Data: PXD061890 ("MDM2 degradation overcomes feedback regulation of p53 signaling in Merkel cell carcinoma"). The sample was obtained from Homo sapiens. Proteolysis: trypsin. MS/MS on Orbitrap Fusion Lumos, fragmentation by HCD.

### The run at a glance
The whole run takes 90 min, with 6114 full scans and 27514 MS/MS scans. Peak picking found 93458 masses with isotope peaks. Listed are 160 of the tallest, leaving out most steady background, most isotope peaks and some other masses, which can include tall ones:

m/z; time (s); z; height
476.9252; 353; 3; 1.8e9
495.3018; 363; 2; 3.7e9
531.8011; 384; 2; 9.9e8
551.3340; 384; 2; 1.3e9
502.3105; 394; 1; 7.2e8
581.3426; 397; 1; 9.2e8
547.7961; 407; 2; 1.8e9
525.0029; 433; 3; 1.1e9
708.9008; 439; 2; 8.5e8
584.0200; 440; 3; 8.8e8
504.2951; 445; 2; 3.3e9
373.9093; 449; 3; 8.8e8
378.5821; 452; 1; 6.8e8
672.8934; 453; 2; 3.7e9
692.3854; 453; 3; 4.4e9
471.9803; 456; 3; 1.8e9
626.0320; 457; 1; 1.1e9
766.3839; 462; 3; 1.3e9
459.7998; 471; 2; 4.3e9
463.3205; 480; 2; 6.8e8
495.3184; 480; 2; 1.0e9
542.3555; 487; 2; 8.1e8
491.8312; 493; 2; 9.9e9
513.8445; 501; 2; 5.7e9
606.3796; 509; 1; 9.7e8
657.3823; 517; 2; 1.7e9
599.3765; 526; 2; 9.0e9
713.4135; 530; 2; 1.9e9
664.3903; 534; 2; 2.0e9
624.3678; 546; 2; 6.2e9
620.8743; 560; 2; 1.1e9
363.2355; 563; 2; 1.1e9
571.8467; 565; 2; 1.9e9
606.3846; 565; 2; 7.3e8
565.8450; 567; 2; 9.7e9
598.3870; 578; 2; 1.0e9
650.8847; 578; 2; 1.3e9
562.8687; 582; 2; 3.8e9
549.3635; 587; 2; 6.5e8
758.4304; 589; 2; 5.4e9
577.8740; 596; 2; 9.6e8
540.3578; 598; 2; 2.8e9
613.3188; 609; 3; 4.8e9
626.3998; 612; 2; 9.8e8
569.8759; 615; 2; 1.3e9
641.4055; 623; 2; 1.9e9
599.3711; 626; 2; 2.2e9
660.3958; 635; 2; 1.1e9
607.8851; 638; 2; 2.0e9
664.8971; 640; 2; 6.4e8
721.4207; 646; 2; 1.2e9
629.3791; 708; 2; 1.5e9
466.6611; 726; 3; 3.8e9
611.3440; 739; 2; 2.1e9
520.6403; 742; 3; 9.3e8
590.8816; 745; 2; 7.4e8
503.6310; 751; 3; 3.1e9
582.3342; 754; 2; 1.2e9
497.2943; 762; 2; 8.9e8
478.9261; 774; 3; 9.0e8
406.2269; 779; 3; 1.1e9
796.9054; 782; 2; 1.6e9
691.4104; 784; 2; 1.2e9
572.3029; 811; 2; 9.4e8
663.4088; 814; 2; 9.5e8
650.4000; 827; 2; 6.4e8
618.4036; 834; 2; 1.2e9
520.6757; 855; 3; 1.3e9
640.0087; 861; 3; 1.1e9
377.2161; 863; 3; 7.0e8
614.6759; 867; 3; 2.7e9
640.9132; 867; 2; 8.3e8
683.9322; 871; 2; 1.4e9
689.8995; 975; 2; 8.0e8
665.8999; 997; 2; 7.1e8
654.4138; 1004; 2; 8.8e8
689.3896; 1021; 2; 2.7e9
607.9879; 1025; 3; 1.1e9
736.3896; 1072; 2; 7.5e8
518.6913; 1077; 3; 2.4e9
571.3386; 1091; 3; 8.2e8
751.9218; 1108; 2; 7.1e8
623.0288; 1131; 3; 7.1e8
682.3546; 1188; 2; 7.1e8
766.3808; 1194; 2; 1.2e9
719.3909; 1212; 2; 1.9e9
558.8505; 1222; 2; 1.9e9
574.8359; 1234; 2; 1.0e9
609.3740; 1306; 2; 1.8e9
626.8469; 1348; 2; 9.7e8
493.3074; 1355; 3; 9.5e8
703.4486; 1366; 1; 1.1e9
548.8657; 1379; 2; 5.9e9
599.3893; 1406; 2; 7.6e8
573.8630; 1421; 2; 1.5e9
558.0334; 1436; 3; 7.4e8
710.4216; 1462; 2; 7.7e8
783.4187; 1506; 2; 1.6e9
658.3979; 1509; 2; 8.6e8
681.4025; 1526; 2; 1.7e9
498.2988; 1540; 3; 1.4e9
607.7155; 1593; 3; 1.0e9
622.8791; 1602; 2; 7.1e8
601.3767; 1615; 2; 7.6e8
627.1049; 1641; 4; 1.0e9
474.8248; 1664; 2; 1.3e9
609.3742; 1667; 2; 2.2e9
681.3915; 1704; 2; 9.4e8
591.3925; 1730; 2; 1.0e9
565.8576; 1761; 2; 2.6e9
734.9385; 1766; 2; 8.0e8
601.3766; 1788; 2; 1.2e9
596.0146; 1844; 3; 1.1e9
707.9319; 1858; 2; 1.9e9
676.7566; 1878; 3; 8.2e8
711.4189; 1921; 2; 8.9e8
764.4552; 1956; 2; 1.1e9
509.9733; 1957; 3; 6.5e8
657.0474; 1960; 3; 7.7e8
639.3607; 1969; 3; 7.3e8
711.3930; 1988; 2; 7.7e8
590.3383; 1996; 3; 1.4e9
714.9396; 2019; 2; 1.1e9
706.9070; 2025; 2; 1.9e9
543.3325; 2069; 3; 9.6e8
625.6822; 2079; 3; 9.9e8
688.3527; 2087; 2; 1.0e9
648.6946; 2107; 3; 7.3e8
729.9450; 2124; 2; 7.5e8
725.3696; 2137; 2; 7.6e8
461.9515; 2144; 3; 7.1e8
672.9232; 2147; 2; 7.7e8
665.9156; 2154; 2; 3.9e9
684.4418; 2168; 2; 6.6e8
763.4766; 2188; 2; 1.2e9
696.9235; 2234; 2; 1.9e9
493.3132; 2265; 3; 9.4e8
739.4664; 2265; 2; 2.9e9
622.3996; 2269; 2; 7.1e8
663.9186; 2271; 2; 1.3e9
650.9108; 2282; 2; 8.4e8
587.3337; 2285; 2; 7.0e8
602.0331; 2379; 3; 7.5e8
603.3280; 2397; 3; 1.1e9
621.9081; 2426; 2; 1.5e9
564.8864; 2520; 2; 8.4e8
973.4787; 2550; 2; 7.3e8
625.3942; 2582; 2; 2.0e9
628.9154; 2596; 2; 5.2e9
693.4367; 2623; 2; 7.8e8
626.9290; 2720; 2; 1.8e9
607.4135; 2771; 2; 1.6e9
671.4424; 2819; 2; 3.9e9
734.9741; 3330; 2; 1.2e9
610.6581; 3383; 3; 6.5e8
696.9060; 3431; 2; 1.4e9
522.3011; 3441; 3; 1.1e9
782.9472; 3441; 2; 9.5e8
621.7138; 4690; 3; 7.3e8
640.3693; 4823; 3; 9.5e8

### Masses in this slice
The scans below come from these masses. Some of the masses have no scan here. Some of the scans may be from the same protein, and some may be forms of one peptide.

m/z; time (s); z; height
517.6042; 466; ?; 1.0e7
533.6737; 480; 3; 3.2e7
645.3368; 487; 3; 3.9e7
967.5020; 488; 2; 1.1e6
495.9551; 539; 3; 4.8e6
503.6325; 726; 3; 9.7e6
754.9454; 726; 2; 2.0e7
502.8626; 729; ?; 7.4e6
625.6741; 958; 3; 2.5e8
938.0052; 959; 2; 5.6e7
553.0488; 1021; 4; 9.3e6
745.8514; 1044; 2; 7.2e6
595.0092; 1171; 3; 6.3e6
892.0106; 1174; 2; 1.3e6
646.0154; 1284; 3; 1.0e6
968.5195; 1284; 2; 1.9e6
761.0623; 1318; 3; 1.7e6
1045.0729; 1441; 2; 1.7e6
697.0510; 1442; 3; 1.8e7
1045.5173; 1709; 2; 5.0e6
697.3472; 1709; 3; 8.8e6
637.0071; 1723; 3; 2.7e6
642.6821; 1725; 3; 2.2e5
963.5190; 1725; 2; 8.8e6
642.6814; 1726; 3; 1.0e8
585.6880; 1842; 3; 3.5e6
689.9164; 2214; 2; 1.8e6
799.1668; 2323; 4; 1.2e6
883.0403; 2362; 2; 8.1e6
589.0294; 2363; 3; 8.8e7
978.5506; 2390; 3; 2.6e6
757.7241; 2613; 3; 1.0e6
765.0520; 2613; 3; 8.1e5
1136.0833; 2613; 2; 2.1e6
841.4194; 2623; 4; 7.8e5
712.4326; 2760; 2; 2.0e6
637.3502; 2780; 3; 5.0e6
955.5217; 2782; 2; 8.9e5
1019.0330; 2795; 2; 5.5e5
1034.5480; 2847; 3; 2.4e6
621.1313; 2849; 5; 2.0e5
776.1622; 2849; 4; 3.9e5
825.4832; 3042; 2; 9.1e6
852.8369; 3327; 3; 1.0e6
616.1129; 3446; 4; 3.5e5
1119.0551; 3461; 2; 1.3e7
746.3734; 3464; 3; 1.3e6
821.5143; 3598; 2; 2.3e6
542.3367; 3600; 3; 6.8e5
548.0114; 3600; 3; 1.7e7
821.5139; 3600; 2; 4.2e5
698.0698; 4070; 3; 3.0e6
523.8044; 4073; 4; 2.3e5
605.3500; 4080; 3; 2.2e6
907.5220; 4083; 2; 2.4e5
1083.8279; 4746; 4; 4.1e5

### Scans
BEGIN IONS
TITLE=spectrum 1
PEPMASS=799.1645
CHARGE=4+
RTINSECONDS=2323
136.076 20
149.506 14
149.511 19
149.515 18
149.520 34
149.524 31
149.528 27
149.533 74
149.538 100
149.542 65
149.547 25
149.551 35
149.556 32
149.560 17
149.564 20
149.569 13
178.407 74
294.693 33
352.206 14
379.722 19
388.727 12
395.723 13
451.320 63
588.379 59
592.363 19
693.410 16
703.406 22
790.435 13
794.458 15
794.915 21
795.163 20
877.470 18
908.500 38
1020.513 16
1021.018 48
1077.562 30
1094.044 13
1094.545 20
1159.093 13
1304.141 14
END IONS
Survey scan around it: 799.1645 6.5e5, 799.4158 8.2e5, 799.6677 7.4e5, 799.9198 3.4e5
Annotation: y1 = 451.32, y2 = 588.38, b16^2+ = 1021.02, b6 = 908.50, y2^2+ = 294.69, b17^2+ = 1077.56, y3 = 703.41, prec-NH3^4+ = 794.92, y16^2+ isotope = 1094.55, imm Y = 136.08, prec-NH3^4+ isotope = 795.16, b3 = 592.36, y5 = 877.47, b4 = 693.41, y15^2+ = 1020.51, b5 = 794.46, y3^2+ = 352.21, y16^2+ = 1094.04, y4 = 790.44, b18^2+ = 1159.09, y4^2+ = 395.72
Assignment: [TMTpro]-SLSTTNVFAC[Carbamidomethyl]SDRPTVIYSSN[Deamidated]HK[TMTpro]
Probability: 0.99

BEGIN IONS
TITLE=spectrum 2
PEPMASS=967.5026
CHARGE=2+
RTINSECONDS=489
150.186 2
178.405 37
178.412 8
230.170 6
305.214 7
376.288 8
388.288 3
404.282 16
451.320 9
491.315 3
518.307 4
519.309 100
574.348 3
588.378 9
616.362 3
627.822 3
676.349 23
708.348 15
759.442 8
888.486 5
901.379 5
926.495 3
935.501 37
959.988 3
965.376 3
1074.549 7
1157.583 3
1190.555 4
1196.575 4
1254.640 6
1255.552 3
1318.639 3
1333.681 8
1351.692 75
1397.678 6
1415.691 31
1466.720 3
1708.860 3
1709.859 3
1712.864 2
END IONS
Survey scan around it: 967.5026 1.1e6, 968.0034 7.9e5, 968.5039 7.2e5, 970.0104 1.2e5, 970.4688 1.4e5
Annotation: b2 = 519.31, y10-CH4SO = 1351.69, prec-CH4SO^2+ = 935.50, y10 = 1415.69, y10-CH4SO^2+ = 676.35, b1 = 404.28, y10^2+ = 708.35, y2 = 588.38, y1 = 451.32, y4 = 759.44, a1 = 376.29, cleaved tag = 305.21, y7 = 1074.55, y9-CH4SO = 1254.64, y10-H2O = 1397.68, y5 = 888.49, y8-CH4SO = 1157.58, y11-CH4SO = 1466.72, b3 = 616.36, a2 = 491.32, y9 = 1318.64
Assignment: [TMTpro]-VDPPM[Oxidation]GEEGNHK[TMTpro]
Probability: 0.99

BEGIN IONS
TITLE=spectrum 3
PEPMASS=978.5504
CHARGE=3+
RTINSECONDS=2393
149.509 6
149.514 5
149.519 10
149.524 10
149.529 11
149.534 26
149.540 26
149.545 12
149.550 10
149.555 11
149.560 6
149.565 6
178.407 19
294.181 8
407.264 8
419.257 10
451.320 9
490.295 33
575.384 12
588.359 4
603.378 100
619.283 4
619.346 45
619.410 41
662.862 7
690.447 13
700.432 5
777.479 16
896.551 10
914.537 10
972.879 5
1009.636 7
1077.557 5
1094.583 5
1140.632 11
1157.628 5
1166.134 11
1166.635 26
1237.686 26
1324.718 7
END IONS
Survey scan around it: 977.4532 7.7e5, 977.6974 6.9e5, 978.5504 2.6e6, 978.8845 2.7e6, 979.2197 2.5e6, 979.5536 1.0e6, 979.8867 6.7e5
Annotation: b3 = 603.38, y9^2+ = 619.35, y3 = 619.41, b2 = 490.30, y20^2+ isotope = 1166.64, y9 = 1237.69, y5 = 777.48, y4 = 690.45, a3 = 575.38, y8 = 1140.63, y20^2+ = 1166.13, b6 = 896.55, y6 = 914.54, b1 = 419.26, y1 = 451.32, internal LPPV = 407.26, internal PPV = 294.18, y10 = 1324.72, b7 = 1009.64, y10^2+ = 662.86, y20-NH3^2+ = 1157.63, prec-NH3^3+ = 972.88, b4 = 700.43, internal PPEHSA = 619.28
Assignment: [TMTpro]-NALPPVLTTVNGQSPPEHSAPAK[TMTpro]
Probability: 0.99

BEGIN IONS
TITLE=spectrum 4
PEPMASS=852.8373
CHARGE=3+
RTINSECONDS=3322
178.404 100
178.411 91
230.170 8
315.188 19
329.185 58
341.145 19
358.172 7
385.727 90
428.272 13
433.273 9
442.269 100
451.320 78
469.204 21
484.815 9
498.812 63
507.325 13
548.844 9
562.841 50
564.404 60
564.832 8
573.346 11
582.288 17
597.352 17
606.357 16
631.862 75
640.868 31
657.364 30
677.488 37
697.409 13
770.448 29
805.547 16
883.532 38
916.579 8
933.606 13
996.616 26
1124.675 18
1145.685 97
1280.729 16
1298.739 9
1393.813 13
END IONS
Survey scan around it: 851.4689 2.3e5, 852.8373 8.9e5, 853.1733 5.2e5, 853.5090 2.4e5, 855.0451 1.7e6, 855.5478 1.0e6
Annotation: b5^2+ = 442.27, y7 = 1145.69, b4^2+ = 385.73, y1 = 451.32, b6^2+ = 498.81, y2 = 564.40, b3^2+ = 329.19, b7^2+ = 562.84, b5 = 883.53, y3 = 677.49, b9-H2O^2+ = 640.87, b3 = 657.36, b4 = 770.45, b6 = 996.62, internal PDQQ = 469.20, internal PDQ = 341.15, b7 = 1124.68, b8-H2O^2+ = 597.35, internal PDQQL = 582.29, b8^2+ = 606.36, y4 = 805.55, b9-H2O = 1280.73, b10-H2O = 1393.81, y5 = 933.61, b10-H2O^2+ = 697.41, y7^2+ = 573.35, b9 = 1298.74, b1 = 433.27, y5-NH3 = 916.58, y7-NH3^2+ = 564.83
Assignment: [TMTpro]-QSHLLLQSSIPDQQLLK[TMTpro]
Probability: 0.99

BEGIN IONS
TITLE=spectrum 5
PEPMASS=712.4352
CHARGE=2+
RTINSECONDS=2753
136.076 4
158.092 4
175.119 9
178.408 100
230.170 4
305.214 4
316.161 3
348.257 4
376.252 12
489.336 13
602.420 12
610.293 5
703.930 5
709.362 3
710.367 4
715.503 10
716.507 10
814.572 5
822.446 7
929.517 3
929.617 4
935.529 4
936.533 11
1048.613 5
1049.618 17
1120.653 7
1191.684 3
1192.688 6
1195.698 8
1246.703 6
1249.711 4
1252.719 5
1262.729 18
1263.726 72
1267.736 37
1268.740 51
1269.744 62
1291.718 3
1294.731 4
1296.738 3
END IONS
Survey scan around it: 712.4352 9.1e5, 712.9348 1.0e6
Annotation: b2 = 489.34, b1 = 376.25, b3 = 602.42, b4 = 715.50, y1 = 175.12, y8 = 822.45, b5 = 814.57, y6 = 610.29, y10 = 1048.61, imm Y = 136.08, a1 = 348.26, y9 = 935.53, cleaved tag = 305.21, y1-NH3 = 158.09, y3-NH3 = 316.16, y7 = 709.36
Assignment: [TMTpro]-ALILVGGYGTR
Probability: 0.99

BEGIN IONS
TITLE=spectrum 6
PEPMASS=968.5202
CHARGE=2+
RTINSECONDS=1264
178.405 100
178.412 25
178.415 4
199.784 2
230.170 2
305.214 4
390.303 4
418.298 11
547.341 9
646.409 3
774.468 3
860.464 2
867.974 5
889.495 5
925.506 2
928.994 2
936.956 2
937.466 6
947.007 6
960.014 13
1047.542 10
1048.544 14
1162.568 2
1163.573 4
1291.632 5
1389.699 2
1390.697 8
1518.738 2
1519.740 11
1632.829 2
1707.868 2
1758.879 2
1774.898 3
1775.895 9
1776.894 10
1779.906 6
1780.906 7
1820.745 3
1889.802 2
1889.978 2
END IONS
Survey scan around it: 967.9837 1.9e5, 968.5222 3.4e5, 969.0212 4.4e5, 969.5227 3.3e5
Annotation: prec-NH3^2+ = 960.01, b1 = 418.30, y11 = 1047.54, b2 = 547.34, b5 = 889.50, cleaved tag = 305.21, a1 = 390.30, b3 = 646.41, b4 = 774.47, y15 = 1518.74, y14 = 1389.70, y12 = 1162.57
Assignment: [TMTpro]-IEVQDTSGGTTALRPS
Probability: 0.85

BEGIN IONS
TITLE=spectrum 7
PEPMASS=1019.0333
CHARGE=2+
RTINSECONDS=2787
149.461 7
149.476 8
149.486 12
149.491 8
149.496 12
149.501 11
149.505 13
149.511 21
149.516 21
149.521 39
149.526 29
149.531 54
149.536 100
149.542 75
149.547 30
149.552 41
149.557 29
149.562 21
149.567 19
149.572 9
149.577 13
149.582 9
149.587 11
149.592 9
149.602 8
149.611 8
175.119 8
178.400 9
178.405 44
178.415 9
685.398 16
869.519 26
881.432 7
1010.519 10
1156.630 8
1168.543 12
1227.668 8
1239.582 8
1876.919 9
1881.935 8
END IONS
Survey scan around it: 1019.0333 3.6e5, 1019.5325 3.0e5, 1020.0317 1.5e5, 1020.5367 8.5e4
Annotation: y8 = 869.52, y6 = 685.40, b8 = 1168.54, prec-NH3^2+ = 1010.52, b9 = 1239.58, y11 = 1156.63, y12 = 1227.67, y1 = 175.12, b5 = 881.43
Assignment: [TMTpro]-DENFAATDAIPSNVLR
Probability: 0.90

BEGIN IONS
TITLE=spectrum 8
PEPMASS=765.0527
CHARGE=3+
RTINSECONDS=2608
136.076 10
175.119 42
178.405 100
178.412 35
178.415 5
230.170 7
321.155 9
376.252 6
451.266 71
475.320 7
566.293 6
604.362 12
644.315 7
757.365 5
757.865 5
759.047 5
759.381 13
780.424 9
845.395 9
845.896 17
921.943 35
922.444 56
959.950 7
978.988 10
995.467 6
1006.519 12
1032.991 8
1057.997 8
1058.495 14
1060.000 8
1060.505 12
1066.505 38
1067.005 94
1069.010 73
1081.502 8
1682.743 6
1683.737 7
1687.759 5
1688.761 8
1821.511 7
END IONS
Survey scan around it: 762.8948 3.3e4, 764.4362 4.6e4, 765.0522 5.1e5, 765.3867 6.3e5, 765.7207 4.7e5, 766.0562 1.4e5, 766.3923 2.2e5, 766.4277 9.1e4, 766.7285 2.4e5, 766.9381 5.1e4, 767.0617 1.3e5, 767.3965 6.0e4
Annotation: y3 = 451.27, y1 = 175.12, y15^2+ isotope = 845.90, prec-NH3^3+ = 759.38, b3 = 604.36, imm Y = 136.08, y15^2+ = 845.40, y6 = 780.42, y2-NH3 = 321.16, b2 = 475.32, b1 = 376.25, y4 = 566.29, prec-H2O^3+ = 759.05
Assignment: [TMTpro]-AVEQGGAFSNPETLDLYR and a sodium ion in place of a proton (+21.982 Da), position not fixed by the fragments
Probability: 0.40

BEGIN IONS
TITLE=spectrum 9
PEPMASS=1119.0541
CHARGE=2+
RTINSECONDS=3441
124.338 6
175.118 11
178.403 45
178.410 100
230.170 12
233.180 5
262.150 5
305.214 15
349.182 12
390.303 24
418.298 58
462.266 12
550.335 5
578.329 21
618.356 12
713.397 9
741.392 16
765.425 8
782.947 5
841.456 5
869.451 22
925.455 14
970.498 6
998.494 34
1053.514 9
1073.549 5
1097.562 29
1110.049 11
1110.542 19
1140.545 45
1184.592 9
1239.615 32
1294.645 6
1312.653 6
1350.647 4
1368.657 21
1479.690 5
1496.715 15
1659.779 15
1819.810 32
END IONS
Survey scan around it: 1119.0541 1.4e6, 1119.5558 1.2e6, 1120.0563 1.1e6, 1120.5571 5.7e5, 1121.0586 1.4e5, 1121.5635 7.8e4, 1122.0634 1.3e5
Annotation: b1 = 418.30, y10 = 1140.55, b5 = 998.49, y11 = 1239.62, y15 = 1819.81, b6 = 1097.56, a1 = 390.30, b4 = 869.45, b2 = 578.33, y12 = 1368.66, prec-NH3^2+ = 1110.54, b3 = 741.39, y14 = 1659.78, y13 = 1496.72, cleaved tag = 305.21, y8 = 925.46, y4 = 462.27, y3 = 349.18, y6 = 618.36, y1 = 175.12, prec-H2O^2+ = 1110.05, b7 = 1184.59, y9 = 1053.51, a3 = 713.40, y7 = 765.43, a5 = 970.50, b8-H2O = 1294.65, b8 = 1312.65, y2 = 262.15, y13-NH3 = 1479.69, a2 = 550.34, a4 = 841.46, y12-H2O = 1350.65
Assignment: [TMTpro]-IC[Carbamidomethyl]YQEVSQC[Carbamidomethyl]FGVLSSR
Probability: 0.99

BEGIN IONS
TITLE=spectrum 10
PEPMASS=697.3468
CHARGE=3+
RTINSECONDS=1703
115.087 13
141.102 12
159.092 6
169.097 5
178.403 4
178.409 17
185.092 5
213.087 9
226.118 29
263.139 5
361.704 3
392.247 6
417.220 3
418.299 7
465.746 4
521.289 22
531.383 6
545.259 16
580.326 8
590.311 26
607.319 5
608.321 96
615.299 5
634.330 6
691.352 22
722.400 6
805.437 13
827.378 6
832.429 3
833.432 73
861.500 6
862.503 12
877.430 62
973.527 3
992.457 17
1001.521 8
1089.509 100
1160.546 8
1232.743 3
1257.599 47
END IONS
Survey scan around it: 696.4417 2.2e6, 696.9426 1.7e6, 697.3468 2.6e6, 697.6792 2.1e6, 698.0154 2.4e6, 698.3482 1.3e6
Annotation: y9 = 1089.51, b3 = 608.32, b5 = 833.43, y7 = 877.43, y11 = 1257.60, internal PQ = 226.12, b3-H2O = 590.31, y6 = 691.35, b2 = 521.29, y8 = 992.46, y9^2+ = 545.26, a5 = 805.44, internal PA-CO = 141.10, internal PD = 213.09, b7 = 1001.52, a3 = 580.33, y10 = 1160.55, imm W = 159.09, b1 = 392.25, y5 = 634.33, y2 = 263.14, internal SP = 185.09, internal PA = 169.10, a7 = 973.53
Assignment: [TMTpro]-SESPQPAPDWGSQRPF
Probability: 0.99

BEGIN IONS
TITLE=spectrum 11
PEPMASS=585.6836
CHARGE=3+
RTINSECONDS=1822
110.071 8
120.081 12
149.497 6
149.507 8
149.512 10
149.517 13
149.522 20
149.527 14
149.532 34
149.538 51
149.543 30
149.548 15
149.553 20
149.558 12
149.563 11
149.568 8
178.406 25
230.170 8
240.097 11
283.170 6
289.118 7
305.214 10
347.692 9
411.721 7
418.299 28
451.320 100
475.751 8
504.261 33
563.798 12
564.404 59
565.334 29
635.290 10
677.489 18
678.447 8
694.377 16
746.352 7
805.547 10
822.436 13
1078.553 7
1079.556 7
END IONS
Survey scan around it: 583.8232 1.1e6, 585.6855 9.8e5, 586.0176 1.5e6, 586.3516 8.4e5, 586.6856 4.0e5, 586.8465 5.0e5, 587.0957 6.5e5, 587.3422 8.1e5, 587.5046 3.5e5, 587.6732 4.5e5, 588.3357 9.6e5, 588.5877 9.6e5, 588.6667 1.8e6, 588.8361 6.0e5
Annotation: y1 = 451.32, y2 = 564.40, b2 = 565.33, b1 = 418.30, y3 = 677.49, b3 = 694.38, b4 = 822.44, y5 = 805.55, cleaved tag = 305.21, b7 isotope = 1079.56, b7 = 1078.55
Assignment: [TMTpro]-LM[Oxidation]EQQGALLK[TMTpro]
Probability: 0.99

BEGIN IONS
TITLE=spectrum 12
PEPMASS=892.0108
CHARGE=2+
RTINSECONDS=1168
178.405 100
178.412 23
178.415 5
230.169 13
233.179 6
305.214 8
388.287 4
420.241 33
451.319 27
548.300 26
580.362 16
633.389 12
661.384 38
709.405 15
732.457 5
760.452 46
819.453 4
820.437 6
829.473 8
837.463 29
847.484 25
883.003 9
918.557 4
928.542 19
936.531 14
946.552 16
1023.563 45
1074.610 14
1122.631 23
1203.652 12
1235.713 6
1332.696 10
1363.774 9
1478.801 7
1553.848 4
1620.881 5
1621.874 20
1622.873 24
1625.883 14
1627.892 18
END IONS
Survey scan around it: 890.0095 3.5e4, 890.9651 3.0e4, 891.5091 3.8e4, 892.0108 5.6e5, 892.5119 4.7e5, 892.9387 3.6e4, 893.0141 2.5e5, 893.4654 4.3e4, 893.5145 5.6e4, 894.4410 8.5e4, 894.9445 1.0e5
Annotation: b4 = 760.45, y6 = 1023.56, b3 = 661.38, b1 = 420.24, y4 = 837.46, y1 = 451.32, b2 = 548.30, b5 = 847.48, y7 = 1122.63, b6-H2O = 928.54, b6 = 946.55, y2 = 580.36, y3 = 709.41, b7 = 1074.61, y5 = 936.53, a3 = 633.39, b8 = 1203.65, b9 = 1332.70, prec-H2O^2+ = 883.00, y9 = 1363.77, b5-H2O = 829.47, cleaved tag = 305.21, y4-NH3 = 820.44, y8 = 1235.71, a4 = 732.46, y4-H2O = 819.45, a6 = 918.56
Assignment: [TMTpro]-DQIVSVQEEK[TMTpro]
Probability: 0.99

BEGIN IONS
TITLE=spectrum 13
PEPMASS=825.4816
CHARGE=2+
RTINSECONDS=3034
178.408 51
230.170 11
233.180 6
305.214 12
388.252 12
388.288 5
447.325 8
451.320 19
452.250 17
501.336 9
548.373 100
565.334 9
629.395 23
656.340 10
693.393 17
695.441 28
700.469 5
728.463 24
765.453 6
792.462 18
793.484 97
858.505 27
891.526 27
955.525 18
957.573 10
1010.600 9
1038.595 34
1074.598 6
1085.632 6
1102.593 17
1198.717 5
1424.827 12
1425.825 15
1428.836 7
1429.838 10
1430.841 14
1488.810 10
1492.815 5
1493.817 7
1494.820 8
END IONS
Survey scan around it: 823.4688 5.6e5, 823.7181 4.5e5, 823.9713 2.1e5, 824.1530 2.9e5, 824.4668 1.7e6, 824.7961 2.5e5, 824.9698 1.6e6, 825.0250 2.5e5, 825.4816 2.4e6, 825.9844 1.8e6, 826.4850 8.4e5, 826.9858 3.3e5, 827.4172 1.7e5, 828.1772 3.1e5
Annotation: y2 = 548.37, prec-CH4SO^2+ = 793.48, b6-CH4SO = 1038.60, y3 = 695.44, b5-CH4SO = 891.53, y4 = 858.51, b4-CH4SO = 728.46, b3-CH4SO = 629.40, y1 = 451.32, b4 = 792.46, b5 = 955.53, b3 = 693.39, b6 = 1102.59, b1 = 452.25, cleaved tag = 305.21, y5 = 957.57, b2-CH4SO = 501.34, b2 = 565.33, y6 = 1085.63, a6 = 1074.60, y7 = 1198.72
Assignment: [TMTpro]-M[Oxidation]IQVYFPK[TMTpro]
Probability: 0.99

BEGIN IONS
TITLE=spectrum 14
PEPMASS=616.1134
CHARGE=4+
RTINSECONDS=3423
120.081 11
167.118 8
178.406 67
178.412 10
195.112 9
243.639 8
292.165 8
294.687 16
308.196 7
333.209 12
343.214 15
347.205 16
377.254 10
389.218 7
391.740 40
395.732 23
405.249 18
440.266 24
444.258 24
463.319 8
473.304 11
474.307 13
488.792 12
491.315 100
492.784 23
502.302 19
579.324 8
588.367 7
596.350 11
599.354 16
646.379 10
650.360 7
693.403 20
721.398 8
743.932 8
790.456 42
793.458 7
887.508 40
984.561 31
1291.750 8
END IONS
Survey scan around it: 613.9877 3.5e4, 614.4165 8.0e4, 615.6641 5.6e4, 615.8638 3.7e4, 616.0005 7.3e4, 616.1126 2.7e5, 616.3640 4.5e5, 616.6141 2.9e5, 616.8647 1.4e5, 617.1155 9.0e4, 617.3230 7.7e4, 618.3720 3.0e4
Annotation: b2 = 491.32, y7 = 790.46, y8 = 887.51, y9 = 984.56, y8^2+ = 444.26, y7^2+ = 395.73, y9^2+ = 492.78, y6 = 693.40, internal PPPPL = 502.30, internal PPPL = 405.25, internal PPPPPL = 599.35, y6^2+ = 347.21, b2-H2O = 473.30, y5 = 596.35, y12^2+ = 646.38, internal PP = 195.11, y5-NH3 = 579.32, a2 = 463.32, internal PPP = 292.17, y12 = 1291.75, internal PP-CO = 167.12, internal PPL = 308.20, internal PPPP = 389.22, b3 = 588.37
Assignment: [TMTpro]-SVPPPPPPPPPLPPPPPNPIR
Probability: 0.90

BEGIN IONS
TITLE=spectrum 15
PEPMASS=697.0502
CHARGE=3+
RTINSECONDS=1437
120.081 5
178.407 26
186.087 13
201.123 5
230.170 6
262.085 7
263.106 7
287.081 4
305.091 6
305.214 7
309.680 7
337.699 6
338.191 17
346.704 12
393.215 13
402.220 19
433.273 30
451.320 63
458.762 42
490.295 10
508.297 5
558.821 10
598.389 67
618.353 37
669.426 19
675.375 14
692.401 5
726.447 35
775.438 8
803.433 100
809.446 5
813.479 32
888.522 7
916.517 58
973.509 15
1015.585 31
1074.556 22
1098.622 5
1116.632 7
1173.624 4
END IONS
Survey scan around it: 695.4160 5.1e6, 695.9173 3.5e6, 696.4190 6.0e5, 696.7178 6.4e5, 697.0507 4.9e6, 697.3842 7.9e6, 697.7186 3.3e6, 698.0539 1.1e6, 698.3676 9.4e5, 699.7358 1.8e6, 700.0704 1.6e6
Annotation: b5 = 803.43, y2 = 598.39, y1 = 451.32, b6 = 916.52, b3 = 618.35, y4 = 726.45, y5 = 813.48, b7 = 1015.59, b1 = 433.27, y7 = 1074.56, y3 = 669.43, y6 = 973.51, b4 = 675.38, internal GQ = 186.09, b2 = 490.30, a5 = 775.44, b8 = 1116.63, cleaved tag = 305.21, a6 = 888.52, internal TC[Carbamidomethyl] = 262.09, internal C[Carbamidomethyl]SG = 305.09, b8-H2O = 1098.62, imm F = 120.08, internal VT = 201.12, internal C[Carbamidomethyl]SG-H2O = 287.08, y8 = 1173.62
Assignment: [TMTpro]-QGQGQLVTC[Carbamidomethyl]SGAFK[TMTpro]
Probability: 0.99

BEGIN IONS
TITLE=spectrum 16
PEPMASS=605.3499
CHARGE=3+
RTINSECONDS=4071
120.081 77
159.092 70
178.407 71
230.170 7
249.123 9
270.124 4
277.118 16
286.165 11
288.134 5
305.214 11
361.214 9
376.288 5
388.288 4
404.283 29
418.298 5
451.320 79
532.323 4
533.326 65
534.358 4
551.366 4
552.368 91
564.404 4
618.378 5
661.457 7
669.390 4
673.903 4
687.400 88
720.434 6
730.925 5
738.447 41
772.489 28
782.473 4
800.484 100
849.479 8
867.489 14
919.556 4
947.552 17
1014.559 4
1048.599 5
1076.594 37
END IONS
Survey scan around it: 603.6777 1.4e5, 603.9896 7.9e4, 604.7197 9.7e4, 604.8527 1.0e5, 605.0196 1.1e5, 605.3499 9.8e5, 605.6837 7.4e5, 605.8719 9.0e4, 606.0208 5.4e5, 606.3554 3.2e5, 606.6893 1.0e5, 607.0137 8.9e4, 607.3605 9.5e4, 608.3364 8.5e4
Annotation: b5 = 800.48, y2 = 552.37, b4 = 687.40, y1 = 451.32, imm F = 120.08, imm W = 159.09, b2 = 533.33, y3 = 738.45, b7 = 1076.59, b1 = 404.28, a5 = 772.49, b6 = 947.55, internal FE = 277.12, y4 = 867.49, cleaved tag = 305.21, y3-NH3^2+ = 361.21, internal FE-CO = 249.12, y4-H2O = 849.48, y3-H2O = 720.43, a1 = 376.29, a7 = 1048.60, internal WT = 288.13, internal WT-H2O = 270.12, y5 = 1014.56, b5-H2O = 782.47, a6 = 919.56, b4-H2O = 669.39, y2-H2O = 534.36
Assignment: [TMTpro]-VEPGLFEWTK[TMTpro]
Probability: 0.85
Lower-ranked matches: [TMTpro]-VEPGIFEWTK[TMTpro], probability 0.10

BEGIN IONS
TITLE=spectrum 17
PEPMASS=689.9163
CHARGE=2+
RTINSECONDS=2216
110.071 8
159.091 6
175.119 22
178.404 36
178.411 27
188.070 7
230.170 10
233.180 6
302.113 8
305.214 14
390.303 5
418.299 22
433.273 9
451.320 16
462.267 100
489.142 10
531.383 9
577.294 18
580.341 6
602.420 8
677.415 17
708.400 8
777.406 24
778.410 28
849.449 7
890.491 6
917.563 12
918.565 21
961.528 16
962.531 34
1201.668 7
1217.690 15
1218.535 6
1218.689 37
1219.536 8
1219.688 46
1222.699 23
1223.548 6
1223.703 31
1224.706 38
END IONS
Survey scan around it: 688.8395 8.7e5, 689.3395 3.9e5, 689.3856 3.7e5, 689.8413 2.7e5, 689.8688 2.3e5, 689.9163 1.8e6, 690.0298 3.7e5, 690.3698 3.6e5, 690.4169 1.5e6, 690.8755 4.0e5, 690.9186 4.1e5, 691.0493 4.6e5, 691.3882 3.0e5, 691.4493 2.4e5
Annotation: y4 = 462.27, y7 = 777.41, y1 = 175.12, b1 = 418.30, y5 = 577.29, y9 = 961.53, cleaved tag = 305.21, b6 = 917.56, b2 = 531.38, b3 = 602.42, a1 = 390.30
Assignment: [TMTpro]-LLASIN[Deamidated]STVR
Probability: 0.99

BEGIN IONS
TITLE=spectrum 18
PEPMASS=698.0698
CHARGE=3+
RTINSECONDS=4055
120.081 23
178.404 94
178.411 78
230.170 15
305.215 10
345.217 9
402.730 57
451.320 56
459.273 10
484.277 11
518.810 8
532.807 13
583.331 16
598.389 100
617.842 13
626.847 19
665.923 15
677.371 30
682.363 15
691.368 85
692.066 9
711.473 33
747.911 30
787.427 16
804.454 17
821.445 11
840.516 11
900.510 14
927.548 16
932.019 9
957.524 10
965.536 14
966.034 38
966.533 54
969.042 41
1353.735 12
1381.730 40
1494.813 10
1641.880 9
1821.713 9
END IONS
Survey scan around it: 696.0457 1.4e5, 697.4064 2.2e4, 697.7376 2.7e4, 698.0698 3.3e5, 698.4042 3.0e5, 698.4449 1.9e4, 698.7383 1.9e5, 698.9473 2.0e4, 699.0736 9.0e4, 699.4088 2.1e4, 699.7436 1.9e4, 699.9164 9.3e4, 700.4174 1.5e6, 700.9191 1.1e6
Annotation: y2 = 598.39, b9^2+ = 691.37, b4^2+ = 402.73, y1 = 451.32, b9 = 1381.73, y3 = 711.47, b10^2+ = 747.91, imm F = 120.08, b8^2+ = 626.85, b4 = 804.45, y5 = 927.55, b7^2+ = 583.33, b4-NH3 = 787.43, b9-H2O^2+ = 682.36, b5-NH3 = 900.51, b6^2+ = 532.81, b8-H2O^2+ = 617.84, a9 = 1353.74, y4 = 840.52, b11^2+ = 821.45, b10 = 1494.81, b5^2+ = 459.27, cleaved tag = 305.22, prec-H2O^3+ = 692.07, b11 = 1641.88, b3^2+ = 345.22
Assignment: [TMTpro]-IRDDLFTSEIFK[TMTpro]
Probability: 0.99

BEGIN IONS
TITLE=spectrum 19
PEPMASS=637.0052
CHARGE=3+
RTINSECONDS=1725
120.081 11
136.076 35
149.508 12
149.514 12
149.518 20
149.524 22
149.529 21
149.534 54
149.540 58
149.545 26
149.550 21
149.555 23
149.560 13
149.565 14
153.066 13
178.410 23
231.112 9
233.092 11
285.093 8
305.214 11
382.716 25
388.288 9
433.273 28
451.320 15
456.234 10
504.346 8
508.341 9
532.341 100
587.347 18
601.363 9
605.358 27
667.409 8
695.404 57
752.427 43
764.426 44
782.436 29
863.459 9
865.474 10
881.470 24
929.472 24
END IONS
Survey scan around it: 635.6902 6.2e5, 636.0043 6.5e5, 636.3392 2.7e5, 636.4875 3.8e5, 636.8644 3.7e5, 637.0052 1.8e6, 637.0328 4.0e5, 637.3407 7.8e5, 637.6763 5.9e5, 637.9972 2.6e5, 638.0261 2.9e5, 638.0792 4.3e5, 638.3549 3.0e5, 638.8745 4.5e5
Annotation: b3 = 532.34, b4 = 695.40, b5-H2O = 764.43, y4 = 752.43, imm Y = 136.08, b5 = 782.44, b2 = 433.27, y3 = 605.36, y5 = 881.47, b6 = 929.47, y3-H2O = 587.35, y1 = 451.32, imm F = 120.08, cleaved tag = 305.21, b6-CH4SO = 865.47, y5-H2O = 863.46, y2 = 508.34, a3 = 504.35, a4 = 667.41
Assignment: [TMTpro]-GAVYSM[Oxidation]VEFN[Ammonia-loss]GK[TMTpro]
Probability: 0.75

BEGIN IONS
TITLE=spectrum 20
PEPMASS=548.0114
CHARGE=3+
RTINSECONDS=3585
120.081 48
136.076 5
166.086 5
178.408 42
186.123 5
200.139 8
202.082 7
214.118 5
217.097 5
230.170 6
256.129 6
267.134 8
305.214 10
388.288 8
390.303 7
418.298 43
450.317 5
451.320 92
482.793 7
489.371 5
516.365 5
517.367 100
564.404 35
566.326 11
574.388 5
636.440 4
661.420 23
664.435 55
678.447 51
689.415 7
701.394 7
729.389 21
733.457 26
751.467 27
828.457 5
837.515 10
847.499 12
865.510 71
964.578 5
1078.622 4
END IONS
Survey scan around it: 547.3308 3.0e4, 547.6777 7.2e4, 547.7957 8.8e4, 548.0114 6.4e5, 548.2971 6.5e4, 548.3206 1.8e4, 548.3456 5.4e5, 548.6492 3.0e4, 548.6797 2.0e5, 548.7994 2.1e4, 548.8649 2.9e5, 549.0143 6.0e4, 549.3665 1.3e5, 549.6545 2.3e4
Annotation: b2 = 517.37, y1 = 451.32, b5 = 865.51, b3 = 664.44, y3 = 678.45, imm F = 120.08, b1 = 418.30, y2 = 564.40, b4 = 751.47, b4-H2O = 733.46, y3-NH3 = 661.42, b5-H2O = 847.50, a5 = 837.52, cleaved tag = 305.21, internal SN = 202.08, a1 = 390.30, internal NV-CO = 186.12, internal NV = 214.12, a2 = 489.37, b6 = 964.58, a3 = 636.44, b7 = 1078.62
Assignment: [TMTpro]-LVFSNVNLK[TMTpro]
Probability: 0.99

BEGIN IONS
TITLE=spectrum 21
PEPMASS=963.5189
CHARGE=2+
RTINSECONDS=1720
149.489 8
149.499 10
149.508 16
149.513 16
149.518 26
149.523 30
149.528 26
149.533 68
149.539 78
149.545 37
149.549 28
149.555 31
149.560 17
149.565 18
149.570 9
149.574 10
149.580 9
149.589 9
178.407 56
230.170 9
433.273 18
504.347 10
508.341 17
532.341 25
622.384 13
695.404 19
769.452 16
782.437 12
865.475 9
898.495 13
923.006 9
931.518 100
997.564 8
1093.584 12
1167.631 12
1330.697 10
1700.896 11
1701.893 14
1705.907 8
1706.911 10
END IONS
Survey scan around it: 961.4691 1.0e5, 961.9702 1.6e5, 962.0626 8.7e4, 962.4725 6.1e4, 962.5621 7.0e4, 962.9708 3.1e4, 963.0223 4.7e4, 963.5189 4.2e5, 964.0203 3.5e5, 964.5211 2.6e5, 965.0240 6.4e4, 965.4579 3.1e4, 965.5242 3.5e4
Annotation: prec-CH4SO^2+ = 931.52, b3 = 532.34, b4 = 695.40, b2 = 433.27, y2 = 508.34, y4 = 769.45, y5 = 898.50, y3 = 622.38, b8-CH4SO = 1093.58, b5 = 782.44, y8-CH4SO = 1167.63, a3 = 504.35, y9-CH4SO = 1330.70, b6-CH4SO = 865.48, y6 = 997.56
Assignment: [TMTpro]-GAVYSM[Oxidation]VEFNGK[TMTpro]
Probability: 0.99

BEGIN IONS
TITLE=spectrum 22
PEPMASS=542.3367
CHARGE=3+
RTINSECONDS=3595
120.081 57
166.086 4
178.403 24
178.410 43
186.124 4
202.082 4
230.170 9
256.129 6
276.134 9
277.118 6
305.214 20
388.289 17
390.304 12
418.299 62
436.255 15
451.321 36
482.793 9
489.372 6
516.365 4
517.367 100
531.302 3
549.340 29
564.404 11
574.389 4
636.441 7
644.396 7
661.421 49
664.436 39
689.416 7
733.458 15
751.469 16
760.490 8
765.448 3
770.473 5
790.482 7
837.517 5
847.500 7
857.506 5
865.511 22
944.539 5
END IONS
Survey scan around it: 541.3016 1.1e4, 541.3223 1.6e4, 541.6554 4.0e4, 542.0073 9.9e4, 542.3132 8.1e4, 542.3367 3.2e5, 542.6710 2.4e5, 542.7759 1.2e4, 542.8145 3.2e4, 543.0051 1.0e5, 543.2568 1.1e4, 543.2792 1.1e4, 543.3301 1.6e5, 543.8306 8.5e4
Against scan 20, the neutral mass is about 17.02 Da lighter. The peaks in common include scan 20's b1, b2, b3, b4, b5, y1 and y2. Shifted by that mass: that scan's y3 to 661.42.
Annotation: b2 = 517.37, b1 = 418.30, imm F = 120.08, y3 = 661.42, b3 = 664.44, y1 = 451.32, b5 = 865.51, cleaved tag = 305.21, b4 = 751.47, b4-H2O = 733.46, a1 = 390.30, y2 = 564.40, y4 = 760.49, a3 = 636.44, y3-NH3 = 644.40, b5-H2O = 847.50, a2 = 489.37, y5-NH3 = 857.51, a5 = 837.52, y6-NH3 = 944.54, internal SN = 202.08
Assignment: [TMTpro]-LVFSNVN[Ammonia-loss]LK[TMTpro]
Probability: 0.75

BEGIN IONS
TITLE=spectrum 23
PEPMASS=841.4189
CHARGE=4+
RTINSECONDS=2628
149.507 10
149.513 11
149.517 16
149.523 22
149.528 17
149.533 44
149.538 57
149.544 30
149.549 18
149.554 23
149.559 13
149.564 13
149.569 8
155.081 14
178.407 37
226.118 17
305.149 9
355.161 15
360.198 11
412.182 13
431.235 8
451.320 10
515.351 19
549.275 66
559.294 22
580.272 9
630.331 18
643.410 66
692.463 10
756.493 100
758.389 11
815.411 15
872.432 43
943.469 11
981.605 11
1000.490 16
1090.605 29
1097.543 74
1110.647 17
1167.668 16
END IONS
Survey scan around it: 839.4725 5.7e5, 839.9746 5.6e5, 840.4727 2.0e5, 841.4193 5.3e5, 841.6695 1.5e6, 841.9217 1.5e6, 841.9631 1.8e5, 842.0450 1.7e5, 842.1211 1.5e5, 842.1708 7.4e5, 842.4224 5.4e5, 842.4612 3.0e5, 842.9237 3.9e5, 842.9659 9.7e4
Annotation: b4 = 756.49, y15 = 1097.54, b3 = 643.41, y15^2+ = 549.28, y12 = 872.43, y7 = 559.29, b2 = 515.35, y8 = 630.33, b8 = 1110.65, internal PGA = 226.12, b9 = 1167.67, y14 = 1000.49, internal PGAE = 355.16, y11 = 815.41, internal PG = 155.08, internal PGAEG = 412.18, y4 = 360.20, b7 = 981.61, y13 = 943.47, y10 = 758.39, y5 = 431.24
Assignment: [TMTpro]-PLQLPGAEGPAISDGEEGGGEPGAGGGAAGAAGAGR
Probability: 0.90

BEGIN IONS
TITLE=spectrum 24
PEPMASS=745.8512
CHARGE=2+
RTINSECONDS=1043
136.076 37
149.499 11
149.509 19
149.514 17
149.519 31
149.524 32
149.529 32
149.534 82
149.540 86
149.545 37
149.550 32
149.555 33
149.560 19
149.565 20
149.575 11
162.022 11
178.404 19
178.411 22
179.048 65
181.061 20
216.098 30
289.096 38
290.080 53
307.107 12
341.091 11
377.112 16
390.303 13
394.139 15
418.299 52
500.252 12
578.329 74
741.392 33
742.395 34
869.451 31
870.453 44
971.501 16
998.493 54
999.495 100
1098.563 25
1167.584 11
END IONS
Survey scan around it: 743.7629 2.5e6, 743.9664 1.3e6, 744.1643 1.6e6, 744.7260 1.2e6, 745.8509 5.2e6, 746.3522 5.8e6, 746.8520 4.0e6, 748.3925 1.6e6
Against scan 9, the neutral mass is about 746.41 Da lighter. Shared peaks include that scan's b1, b2, b3, b4 and b5. Shifted by that mass: that scan's y8 to 179.05 (y1 here), y9 to 307.11 (y2 here), y10 to 394.14 (y3 here).
Annotation: b2 = 578.33, y1 = 179.05, b5 = 998.49, y2-NH3 = 290.08, b1 = 418.30, y2-H2O = 289.10, imm Y = 136.08, b3 = 741.39, b4 = 869.45, y3-NH3 = 377.11, y3 = 394.14, a1 = 390.30, y2 = 307.11
Assignment: [TMTpro]-IC[Carbamidomethyl]YQEVSQC[Carbamidomethyl]
Probability: 0.99

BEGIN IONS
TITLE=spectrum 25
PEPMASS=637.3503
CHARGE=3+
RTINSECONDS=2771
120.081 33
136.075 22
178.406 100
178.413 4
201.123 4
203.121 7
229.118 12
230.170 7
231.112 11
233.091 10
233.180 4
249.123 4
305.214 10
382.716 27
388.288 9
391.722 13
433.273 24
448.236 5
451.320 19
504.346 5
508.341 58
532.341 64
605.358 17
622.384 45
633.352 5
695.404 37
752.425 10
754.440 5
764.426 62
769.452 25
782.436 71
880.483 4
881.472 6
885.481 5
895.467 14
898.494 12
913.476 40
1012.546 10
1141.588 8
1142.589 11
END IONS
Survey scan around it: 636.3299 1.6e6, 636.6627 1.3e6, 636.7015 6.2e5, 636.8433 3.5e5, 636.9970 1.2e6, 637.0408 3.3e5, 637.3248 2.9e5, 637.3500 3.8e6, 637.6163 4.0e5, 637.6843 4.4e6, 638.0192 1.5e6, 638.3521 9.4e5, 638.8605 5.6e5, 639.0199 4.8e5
Relative to scan 21, the neutral mass is about 15.99 Da lighter. The peaks in common include scan 21's b2, b3, b4, b5, y2, y3, y4 and y5.
Annotation: b5 = 782.44, b3 = 532.34, b5-H2O = 764.43, y2 = 508.34, y3 = 622.38, b6 = 913.48, b4 = 695.40, imm F = 120.08, y4 = 769.45, b2 = 433.27, imm Y = 136.08, y1 = 451.32, y3-NH3 = 605.36, b6-H2O = 895.47, y5 = 898.49, internal VE = 229.12, b8 isotope = 1142.59, b7 = 1012.55, y4-NH3 = 752.43, cleaved tag = 305.21, b8 = 1141.59, y5-NH3 = 881.47, a3 = 504.35, a6 = 885.48, a5 = 754.44, y5-H2O = 880.48, internal VE-CO = 201.12
Assignment: [TMTpro]-GAVYSMVEFNGK[TMTpro]
Probability: 0.99

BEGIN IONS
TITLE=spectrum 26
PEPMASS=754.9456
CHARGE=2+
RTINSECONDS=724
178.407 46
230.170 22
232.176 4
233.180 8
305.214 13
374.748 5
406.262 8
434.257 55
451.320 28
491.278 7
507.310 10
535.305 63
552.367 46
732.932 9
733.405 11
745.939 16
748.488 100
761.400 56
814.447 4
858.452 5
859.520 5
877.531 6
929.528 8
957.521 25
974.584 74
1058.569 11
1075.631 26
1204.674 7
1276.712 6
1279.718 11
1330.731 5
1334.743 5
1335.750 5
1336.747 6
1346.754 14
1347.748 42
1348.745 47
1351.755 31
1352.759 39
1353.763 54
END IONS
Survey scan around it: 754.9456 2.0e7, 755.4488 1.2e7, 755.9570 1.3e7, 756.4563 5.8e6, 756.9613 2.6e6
Annotation: y4 = 748.49, y6 = 974.58, b2 = 535.31, b4 = 761.40, b1 = 434.26, y2 = 552.37, y1 = 451.32, y7 = 1075.63, b6 = 957.52, prec-H2O^2+ = 745.94, cleaved tag = 305.21, a4 = 733.41, b7 = 1058.57, a2 = 507.31, a6 = 929.53, a1 = 406.26, y5 = 877.53, b5 = 858.45, y4^2+ = 374.75, y5-H2O = 859.52
Assignment: [TMTpro]-ETPEPVTK[TMTpro]
Probability: 0.99

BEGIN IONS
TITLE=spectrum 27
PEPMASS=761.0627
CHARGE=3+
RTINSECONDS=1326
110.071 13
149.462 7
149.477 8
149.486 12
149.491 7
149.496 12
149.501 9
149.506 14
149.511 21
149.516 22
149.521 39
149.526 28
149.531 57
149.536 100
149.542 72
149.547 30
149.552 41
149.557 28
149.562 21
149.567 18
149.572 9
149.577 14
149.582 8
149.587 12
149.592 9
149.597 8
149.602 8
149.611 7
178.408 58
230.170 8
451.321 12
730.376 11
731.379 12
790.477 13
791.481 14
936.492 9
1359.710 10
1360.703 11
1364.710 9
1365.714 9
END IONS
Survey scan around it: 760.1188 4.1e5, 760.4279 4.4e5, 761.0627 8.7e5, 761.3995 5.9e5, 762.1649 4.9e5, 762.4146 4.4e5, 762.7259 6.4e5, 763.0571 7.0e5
Annotation: imm H = 110.07, y1 = 451.32, y7-CH4SO = 936.49
Assignment: [TMTpro]-GEPGWVTIHGM[Oxidation]AGC[Carbamidomethyl]GK[TMTpro]
Probability: 0.60

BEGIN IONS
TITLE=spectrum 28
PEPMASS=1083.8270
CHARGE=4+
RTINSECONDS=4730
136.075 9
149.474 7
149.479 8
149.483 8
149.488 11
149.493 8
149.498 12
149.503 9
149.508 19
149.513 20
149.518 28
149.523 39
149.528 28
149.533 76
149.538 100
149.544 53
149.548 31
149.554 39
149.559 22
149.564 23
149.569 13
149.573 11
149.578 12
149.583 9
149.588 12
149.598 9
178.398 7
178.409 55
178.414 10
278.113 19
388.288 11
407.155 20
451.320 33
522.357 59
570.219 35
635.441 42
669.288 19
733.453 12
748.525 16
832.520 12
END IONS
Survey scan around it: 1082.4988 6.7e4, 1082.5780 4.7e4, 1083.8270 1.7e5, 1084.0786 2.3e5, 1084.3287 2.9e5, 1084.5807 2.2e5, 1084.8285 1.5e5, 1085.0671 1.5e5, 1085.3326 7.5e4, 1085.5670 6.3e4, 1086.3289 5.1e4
Annotation: y2 = 522.36, y3 = 635.44, b4 = 570.22, y1 = 451.32, b3 = 407.16, b5 = 669.29, y4 = 748.53, internal TAQK[TMTpro] = 733.45, imm Y = 136.08
Assignment: [Acetyl]-SYNYVVTAQK[TMTpro]PTAVNGC[Carbamidomethyl]VTGHFTSAEDLNLLIAK[TMTpro]
Probability: 0.60

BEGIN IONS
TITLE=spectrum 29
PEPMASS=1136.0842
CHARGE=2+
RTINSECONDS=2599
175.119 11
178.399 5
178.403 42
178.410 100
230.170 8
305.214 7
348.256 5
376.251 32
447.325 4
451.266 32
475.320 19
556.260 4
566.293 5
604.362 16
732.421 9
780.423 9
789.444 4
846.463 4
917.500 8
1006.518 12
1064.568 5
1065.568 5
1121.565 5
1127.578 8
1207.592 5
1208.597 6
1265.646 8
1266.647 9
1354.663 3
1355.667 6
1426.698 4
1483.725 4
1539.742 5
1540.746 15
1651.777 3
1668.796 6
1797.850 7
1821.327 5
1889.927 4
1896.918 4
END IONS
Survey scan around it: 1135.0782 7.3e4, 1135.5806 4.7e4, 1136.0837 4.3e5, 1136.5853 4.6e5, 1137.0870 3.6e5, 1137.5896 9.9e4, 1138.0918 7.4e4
Annotation: b1 = 376.25, y3 = 451.27, b2 = 475.32, b3 = 604.36, y8 = 1006.52, y1 = 175.12, b10 isotope = 1266.65, b4 = 732.42, y6 = 780.42, prec-NH3^2+ = 1127.58, b7 = 917.50, b10 = 1265.65, cleaved tag = 305.21, y10 isotope = 1208.60, y10 = 1207.59, y14 = 1539.74, b8 isotope = 1065.57, a1 = 348.26, b8 = 1064.57, y4 = 566.29, internal PETLD = 556.26, a2 = 447.33, b5 = 789.44, b6 = 846.46, y11 = 1354.66
Assignment: [TMTpro]-AVEQGGAFSNPETLDLYR
Probability: 0.99

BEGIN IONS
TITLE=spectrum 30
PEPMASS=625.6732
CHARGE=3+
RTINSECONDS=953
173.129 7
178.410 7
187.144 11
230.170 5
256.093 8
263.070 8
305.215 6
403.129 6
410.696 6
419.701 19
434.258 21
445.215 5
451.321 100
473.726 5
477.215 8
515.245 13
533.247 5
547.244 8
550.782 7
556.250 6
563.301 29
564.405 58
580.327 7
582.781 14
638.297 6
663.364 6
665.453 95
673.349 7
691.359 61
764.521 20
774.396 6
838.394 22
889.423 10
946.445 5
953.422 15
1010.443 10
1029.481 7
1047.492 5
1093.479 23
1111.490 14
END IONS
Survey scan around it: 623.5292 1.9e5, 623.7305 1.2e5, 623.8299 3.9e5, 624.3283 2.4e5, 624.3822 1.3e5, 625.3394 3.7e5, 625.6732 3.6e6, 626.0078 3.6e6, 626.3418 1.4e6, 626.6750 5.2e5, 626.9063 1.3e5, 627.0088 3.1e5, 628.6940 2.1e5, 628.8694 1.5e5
Annotation: y1 = 451.32, y3 = 665.45, b3 = 691.36, y2 = 564.41, b2 = 563.30, b7-H2O = 1093.48, b4 = 838.39, b1 = 434.26, y4 = 764.52, b5 = 953.42, b7 = 1111.49, b5-CH4SO = 889.42, b6 = 1010.44, internal M[Oxidation]D = 263.07, b3-H2O = 673.35, cleaved tag = 305.22, b4-CH4SO = 774.40, a3 = 663.36, b6-CH4SO = 946.45, b7-CH4SO = 1047.49
Assignment: [TMTpro]-EEQM[Oxidation]DGTVTLK[TMTpro]
Probability: 0.99

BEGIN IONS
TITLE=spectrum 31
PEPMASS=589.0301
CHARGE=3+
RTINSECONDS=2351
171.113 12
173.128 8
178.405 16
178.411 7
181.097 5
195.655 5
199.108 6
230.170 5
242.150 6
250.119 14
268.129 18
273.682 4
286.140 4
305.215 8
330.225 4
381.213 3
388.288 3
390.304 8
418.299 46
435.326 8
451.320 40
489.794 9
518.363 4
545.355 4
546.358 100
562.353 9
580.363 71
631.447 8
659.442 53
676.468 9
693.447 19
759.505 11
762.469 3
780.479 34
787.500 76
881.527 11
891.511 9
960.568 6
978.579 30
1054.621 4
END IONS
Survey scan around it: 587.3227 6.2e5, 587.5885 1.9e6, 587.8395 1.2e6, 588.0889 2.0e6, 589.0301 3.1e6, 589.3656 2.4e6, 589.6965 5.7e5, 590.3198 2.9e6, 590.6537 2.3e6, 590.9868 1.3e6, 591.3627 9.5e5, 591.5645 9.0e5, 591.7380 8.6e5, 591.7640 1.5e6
Annotation: b2 = 546.36, b4 = 787.50, y2 = 580.36, b3 = 659.44, b1 = 418.30, y1 = 451.32, y4 = 780.48, y6 = 978.58, y3 = 693.45, internal PTS-H2O = 268.13, internal PT-CO = 171.11, y5 = 881.53, a4 = 759.51, y2-H2O = 562.35, y6^2+ = 489.79, a3 = 631.45, cleaved tag = 305.22, a1 = 390.30, internal PT = 199.11, internal QL = 242.15, y6-H2O = 960.57, internal PT-H2O = 181.10, internal PTS = 286.14, b7-H2O = 1054.62, a2 = 518.36, y4-H2O = 762.47
Assignment: [TMTpro]-IQLQPTSIEK[TMTpro]
Probability: 0.99

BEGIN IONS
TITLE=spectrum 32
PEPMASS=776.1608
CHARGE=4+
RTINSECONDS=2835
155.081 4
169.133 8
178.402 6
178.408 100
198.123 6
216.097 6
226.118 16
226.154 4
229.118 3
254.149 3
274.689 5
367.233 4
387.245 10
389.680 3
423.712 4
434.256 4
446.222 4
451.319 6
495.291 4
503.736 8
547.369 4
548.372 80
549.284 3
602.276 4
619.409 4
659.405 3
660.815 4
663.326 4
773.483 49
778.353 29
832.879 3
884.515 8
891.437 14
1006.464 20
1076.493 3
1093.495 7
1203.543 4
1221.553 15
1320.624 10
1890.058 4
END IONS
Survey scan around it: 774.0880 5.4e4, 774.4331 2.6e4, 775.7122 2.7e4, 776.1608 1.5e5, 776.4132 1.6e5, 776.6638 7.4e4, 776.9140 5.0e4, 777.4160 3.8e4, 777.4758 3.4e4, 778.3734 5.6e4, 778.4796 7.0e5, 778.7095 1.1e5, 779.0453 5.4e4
Annotation: y2 = 548.37, y4 = 773.48, b4 = 778.35, b6 = 1006.46, internal QP = 226.12, b8 = 1221.55, b5 = 891.44, b9 = 1320.62, y4^2+ = 387.25, y5-NH3 = 884.52, b7 = 1093.50, internal SQ = 216.10, y1 = 451.32, internal QP-CO = 198.12, y2^2+ = 274.69, b8-H2O = 1203.54, b3 = 663.33, b1 = 434.26, internal GP = 155.08, internal LGPV = 367.23, internal GPV = 254.15, internal DL = 229.12, y3-NH3 = 659.41, b2 = 549.28
Assignment: [TMTpro]-EDNDLDSQVSQEGLGPVLQPQPK[TMTpro]
Probability: 0.99

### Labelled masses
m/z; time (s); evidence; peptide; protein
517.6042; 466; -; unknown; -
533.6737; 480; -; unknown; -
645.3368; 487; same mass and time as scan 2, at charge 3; [TMTpro]-VDPPM[Oxidation]GEEGNHK[TMTpro]; LARP1
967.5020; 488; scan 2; [TMTpro]-VDPPM[Oxidation]GEEGNHK[TMTpro]; LARP1
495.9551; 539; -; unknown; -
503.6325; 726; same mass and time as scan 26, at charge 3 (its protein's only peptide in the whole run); [TMTpro]-ETPEPVTK[TMTpro]; C3orf38 (rests on one peptide)
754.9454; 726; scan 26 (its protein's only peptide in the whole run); [TMTpro]-ETPEPVTK[TMTpro]; C3orf38 (rests on one peptide)
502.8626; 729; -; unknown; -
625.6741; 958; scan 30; [TMTpro]-EEQM[Oxidation]DGTVTLK[TMTpro]; DDB1
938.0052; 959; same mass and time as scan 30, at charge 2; [TMTpro]-EEQM[Oxidation]DGTVTLK[TMTpro]; DDB1
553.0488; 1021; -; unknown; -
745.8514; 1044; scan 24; [TMTpro]-IC[Carbamidomethyl]YQEVSQC[Carbamidomethyl]; DDB1
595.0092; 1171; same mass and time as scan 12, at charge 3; [TMTpro]-DQIVSVQEEK[TMTpro]; SHTN1
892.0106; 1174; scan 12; [TMTpro]-DQIVSVQEEK[TMTpro]; SHTN1
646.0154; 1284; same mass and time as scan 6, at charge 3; [TMTpro]-IEVQDTSGGTTALRPS; DDB1
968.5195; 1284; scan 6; [TMTpro]-IEVQDTSGGTTALRPS; DDB1
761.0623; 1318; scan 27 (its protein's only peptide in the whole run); [TMTpro]-GEPGWVTIHGM[Oxidation]AGC[Carbamidomethyl]GK[TMTpro] (uncertain); APAF1, if the peptide is right (rests on one peptide)
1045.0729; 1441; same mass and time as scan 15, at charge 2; [TMTpro]-QGQGQLVTC[Carbamidomethyl]SGAFK[TMTpro]; DDB1
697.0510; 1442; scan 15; [TMTpro]-QGQGQLVTC[Carbamidomethyl]SGAFK[TMTpro]; DDB1
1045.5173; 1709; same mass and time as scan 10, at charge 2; [TMTpro]-SESPQPAPDWGSQRPF; HAX1
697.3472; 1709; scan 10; [TMTpro]-SESPQPAPDWGSQRPF; HAX1
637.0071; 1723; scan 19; [TMTpro]-GAVYSM[Oxidation]VEFN[Ammonia-loss]GK[TMTpro] (uncertain); DDB1, if the peptide is right
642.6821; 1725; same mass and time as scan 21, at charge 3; [TMTpro]-GAVYSM[Oxidation]VEFNGK[TMTpro]; DDB1
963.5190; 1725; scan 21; [TMTpro]-GAVYSM[Oxidation]VEFNGK[TMTpro]; DDB1
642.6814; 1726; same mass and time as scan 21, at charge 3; [TMTpro]-GAVYSM[Oxidation]VEFNGK[TMTpro]; DDB1
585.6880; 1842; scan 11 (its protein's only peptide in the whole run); [TMTpro]-LM[Oxidation]EQQGALLK[TMTpro]; ODF2 (rests on one peptide)
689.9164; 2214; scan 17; [TMTpro]-LLASIN[Deamidated]STVR; DDB1
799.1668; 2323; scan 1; [TMTpro]-SLSTTNVFAC[Carbamidomethyl]SDRPTVIYSSN[Deamidated]HK[TMTpro]; DDB1
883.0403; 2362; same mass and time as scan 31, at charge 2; [TMTpro]-IQLQPTSIEK[TMTpro]; GMPPB
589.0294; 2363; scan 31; [TMTpro]-IQLQPTSIEK[TMTpro]; GMPPB
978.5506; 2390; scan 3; [TMTpro]-NALPPVLTTVNGQSPPEHSAPAK[TMTpro]; LARP1
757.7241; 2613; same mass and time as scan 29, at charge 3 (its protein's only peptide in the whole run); [TMTpro]-AVEQGGAFSNPETLDLYR; AACS (rests on one peptide)
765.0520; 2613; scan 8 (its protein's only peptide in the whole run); [TMTpro]-AVEQGGAFSNPETLDLYR with a sodium ion in place of a proton (+21.982 Da) (unlocalised) (only a guess); AACS, if the peptide is right (rests on one peptide)
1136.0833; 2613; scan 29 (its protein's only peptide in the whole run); [TMTpro]-AVEQGGAFSNPETLDLYR; AACS (rests on one peptide)
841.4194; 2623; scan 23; [TMTpro]-PLQLPGAEGPAISDGEEGGGEPGAGGGAAGAAGAGR; LARP1
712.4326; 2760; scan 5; [TMTpro]-ALILVGGYGTR; GMPPB
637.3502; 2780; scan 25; [TMTpro]-GAVYSMVEFNGK[TMTpro]; DDB1
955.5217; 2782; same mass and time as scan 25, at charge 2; [TMTpro]-GAVYSMVEFNGK[TMTpro]; DDB1
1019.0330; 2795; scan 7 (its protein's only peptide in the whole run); [TMTpro]-DENFAATDAIPSNVLR; MPHOSPH8 (rests on one peptide)
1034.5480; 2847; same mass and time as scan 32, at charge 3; [TMTpro]-EDNDLDSQVSQEGLGPVLQPQPK[TMTpro]; HAX1
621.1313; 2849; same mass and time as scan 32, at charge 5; [TMTpro]-EDNDLDSQVSQEGLGPVLQPQPK[TMTpro]; HAX1
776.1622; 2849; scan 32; [TMTpro]-EDNDLDSQVSQEGLGPVLQPQPK[TMTpro]; HAX1
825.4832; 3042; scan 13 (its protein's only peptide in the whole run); [TMTpro]-M[Oxidation]IQVYFPK[TMTpro]; MRPS22 (rests on one peptide)
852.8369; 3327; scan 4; [TMTpro]-QSHLLLQSSIPDQQLLK[TMTpro]; SHTN1
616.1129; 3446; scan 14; [TMTpro]-SVPPPPPPPPPLPPPPPNPIR; SHTN1
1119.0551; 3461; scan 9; [TMTpro]-IC[Carbamidomethyl]YQEVSQC[Carbamidomethyl]FGVLSSR; DDB1
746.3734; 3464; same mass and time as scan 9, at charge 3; [TMTpro]-IC[Carbamidomethyl]YQEVSQC[Carbamidomethyl]FGVLSSR; DDB1
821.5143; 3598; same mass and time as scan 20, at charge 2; [TMTpro]-LVFSNVNLK[TMTpro]; DDB1
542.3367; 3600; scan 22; [TMTpro]-LVFSNVN[Ammonia-loss]LK[TMTpro] (uncertain); DDB1, if the peptide is right
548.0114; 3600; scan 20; [TMTpro]-LVFSNVNLK[TMTpro]; DDB1
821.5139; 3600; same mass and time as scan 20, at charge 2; [TMTpro]-LVFSNVNLK[TMTpro]; DDB1
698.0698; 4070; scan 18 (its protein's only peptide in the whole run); [TMTpro]-IRDDLFTSEIFK[TMTpro]; TRMT2A (rests on one peptide)
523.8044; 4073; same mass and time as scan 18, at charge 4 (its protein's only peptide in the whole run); [TMTpro]-IRDDLFTSEIFK[TMTpro]; TRMT2A (rests on one peptide)
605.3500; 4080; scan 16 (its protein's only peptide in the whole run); [TMTpro]-VEPGLFEWTK[TMTpro]; UBASH3B (or a close relative) (rests on one peptide)
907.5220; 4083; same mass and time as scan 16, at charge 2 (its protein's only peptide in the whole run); [TMTpro]-VEPGLFEWTK[TMTpro]; UBASH3B (or a close relative) (rests on one peptide)
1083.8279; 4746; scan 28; [Acetyl]-SYNYVVTAQK[TMTpro]PTAVNGC[Carbamidomethyl]VTGHFTSAEDLNLLIAK[TMTpro] (uncertain); DDB1, if the peptide is right

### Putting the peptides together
- Scans 1, 6, 9, 15, 17, 20, 21, 24, 25 and 30: 9 peptides of DNA damage-binding protein 1 (DDB1, Q16531). These scans cover residues 288-298, 370-383, 643-674, 724-755 and 868-889 of its 1140 residues. Scans 19, 22 and 28 may belong here too.
- Scans 2, 3 and 23: 3 peptides of La-related protein 1 (LARP1, Q6PKG0). These scans cover residues 78-113, 130-152 and 1026-1037 of its 1096 residues.
- Scans 4, 12 and 14: 3 peptides of Shootin-1 (SHTN1, A0MZ66). These scans cover residues 149-158, 248-264 and 351-371 of its 631 residues.
- Scans 5 and 31: 2 peptides of Mannose-1-phosphate guanylyltransferase catalytic subunit beta (GMPPB, Q9Y5P6). These scans cover residues 3-13 and 186-195 of its 360 residues.
- Scans 10 and 32: 2 peptides of HCLS1-associated protein X-1 (HAX1, O00165). These scans cover residues 151-166 and 183-205 of its 279 residues.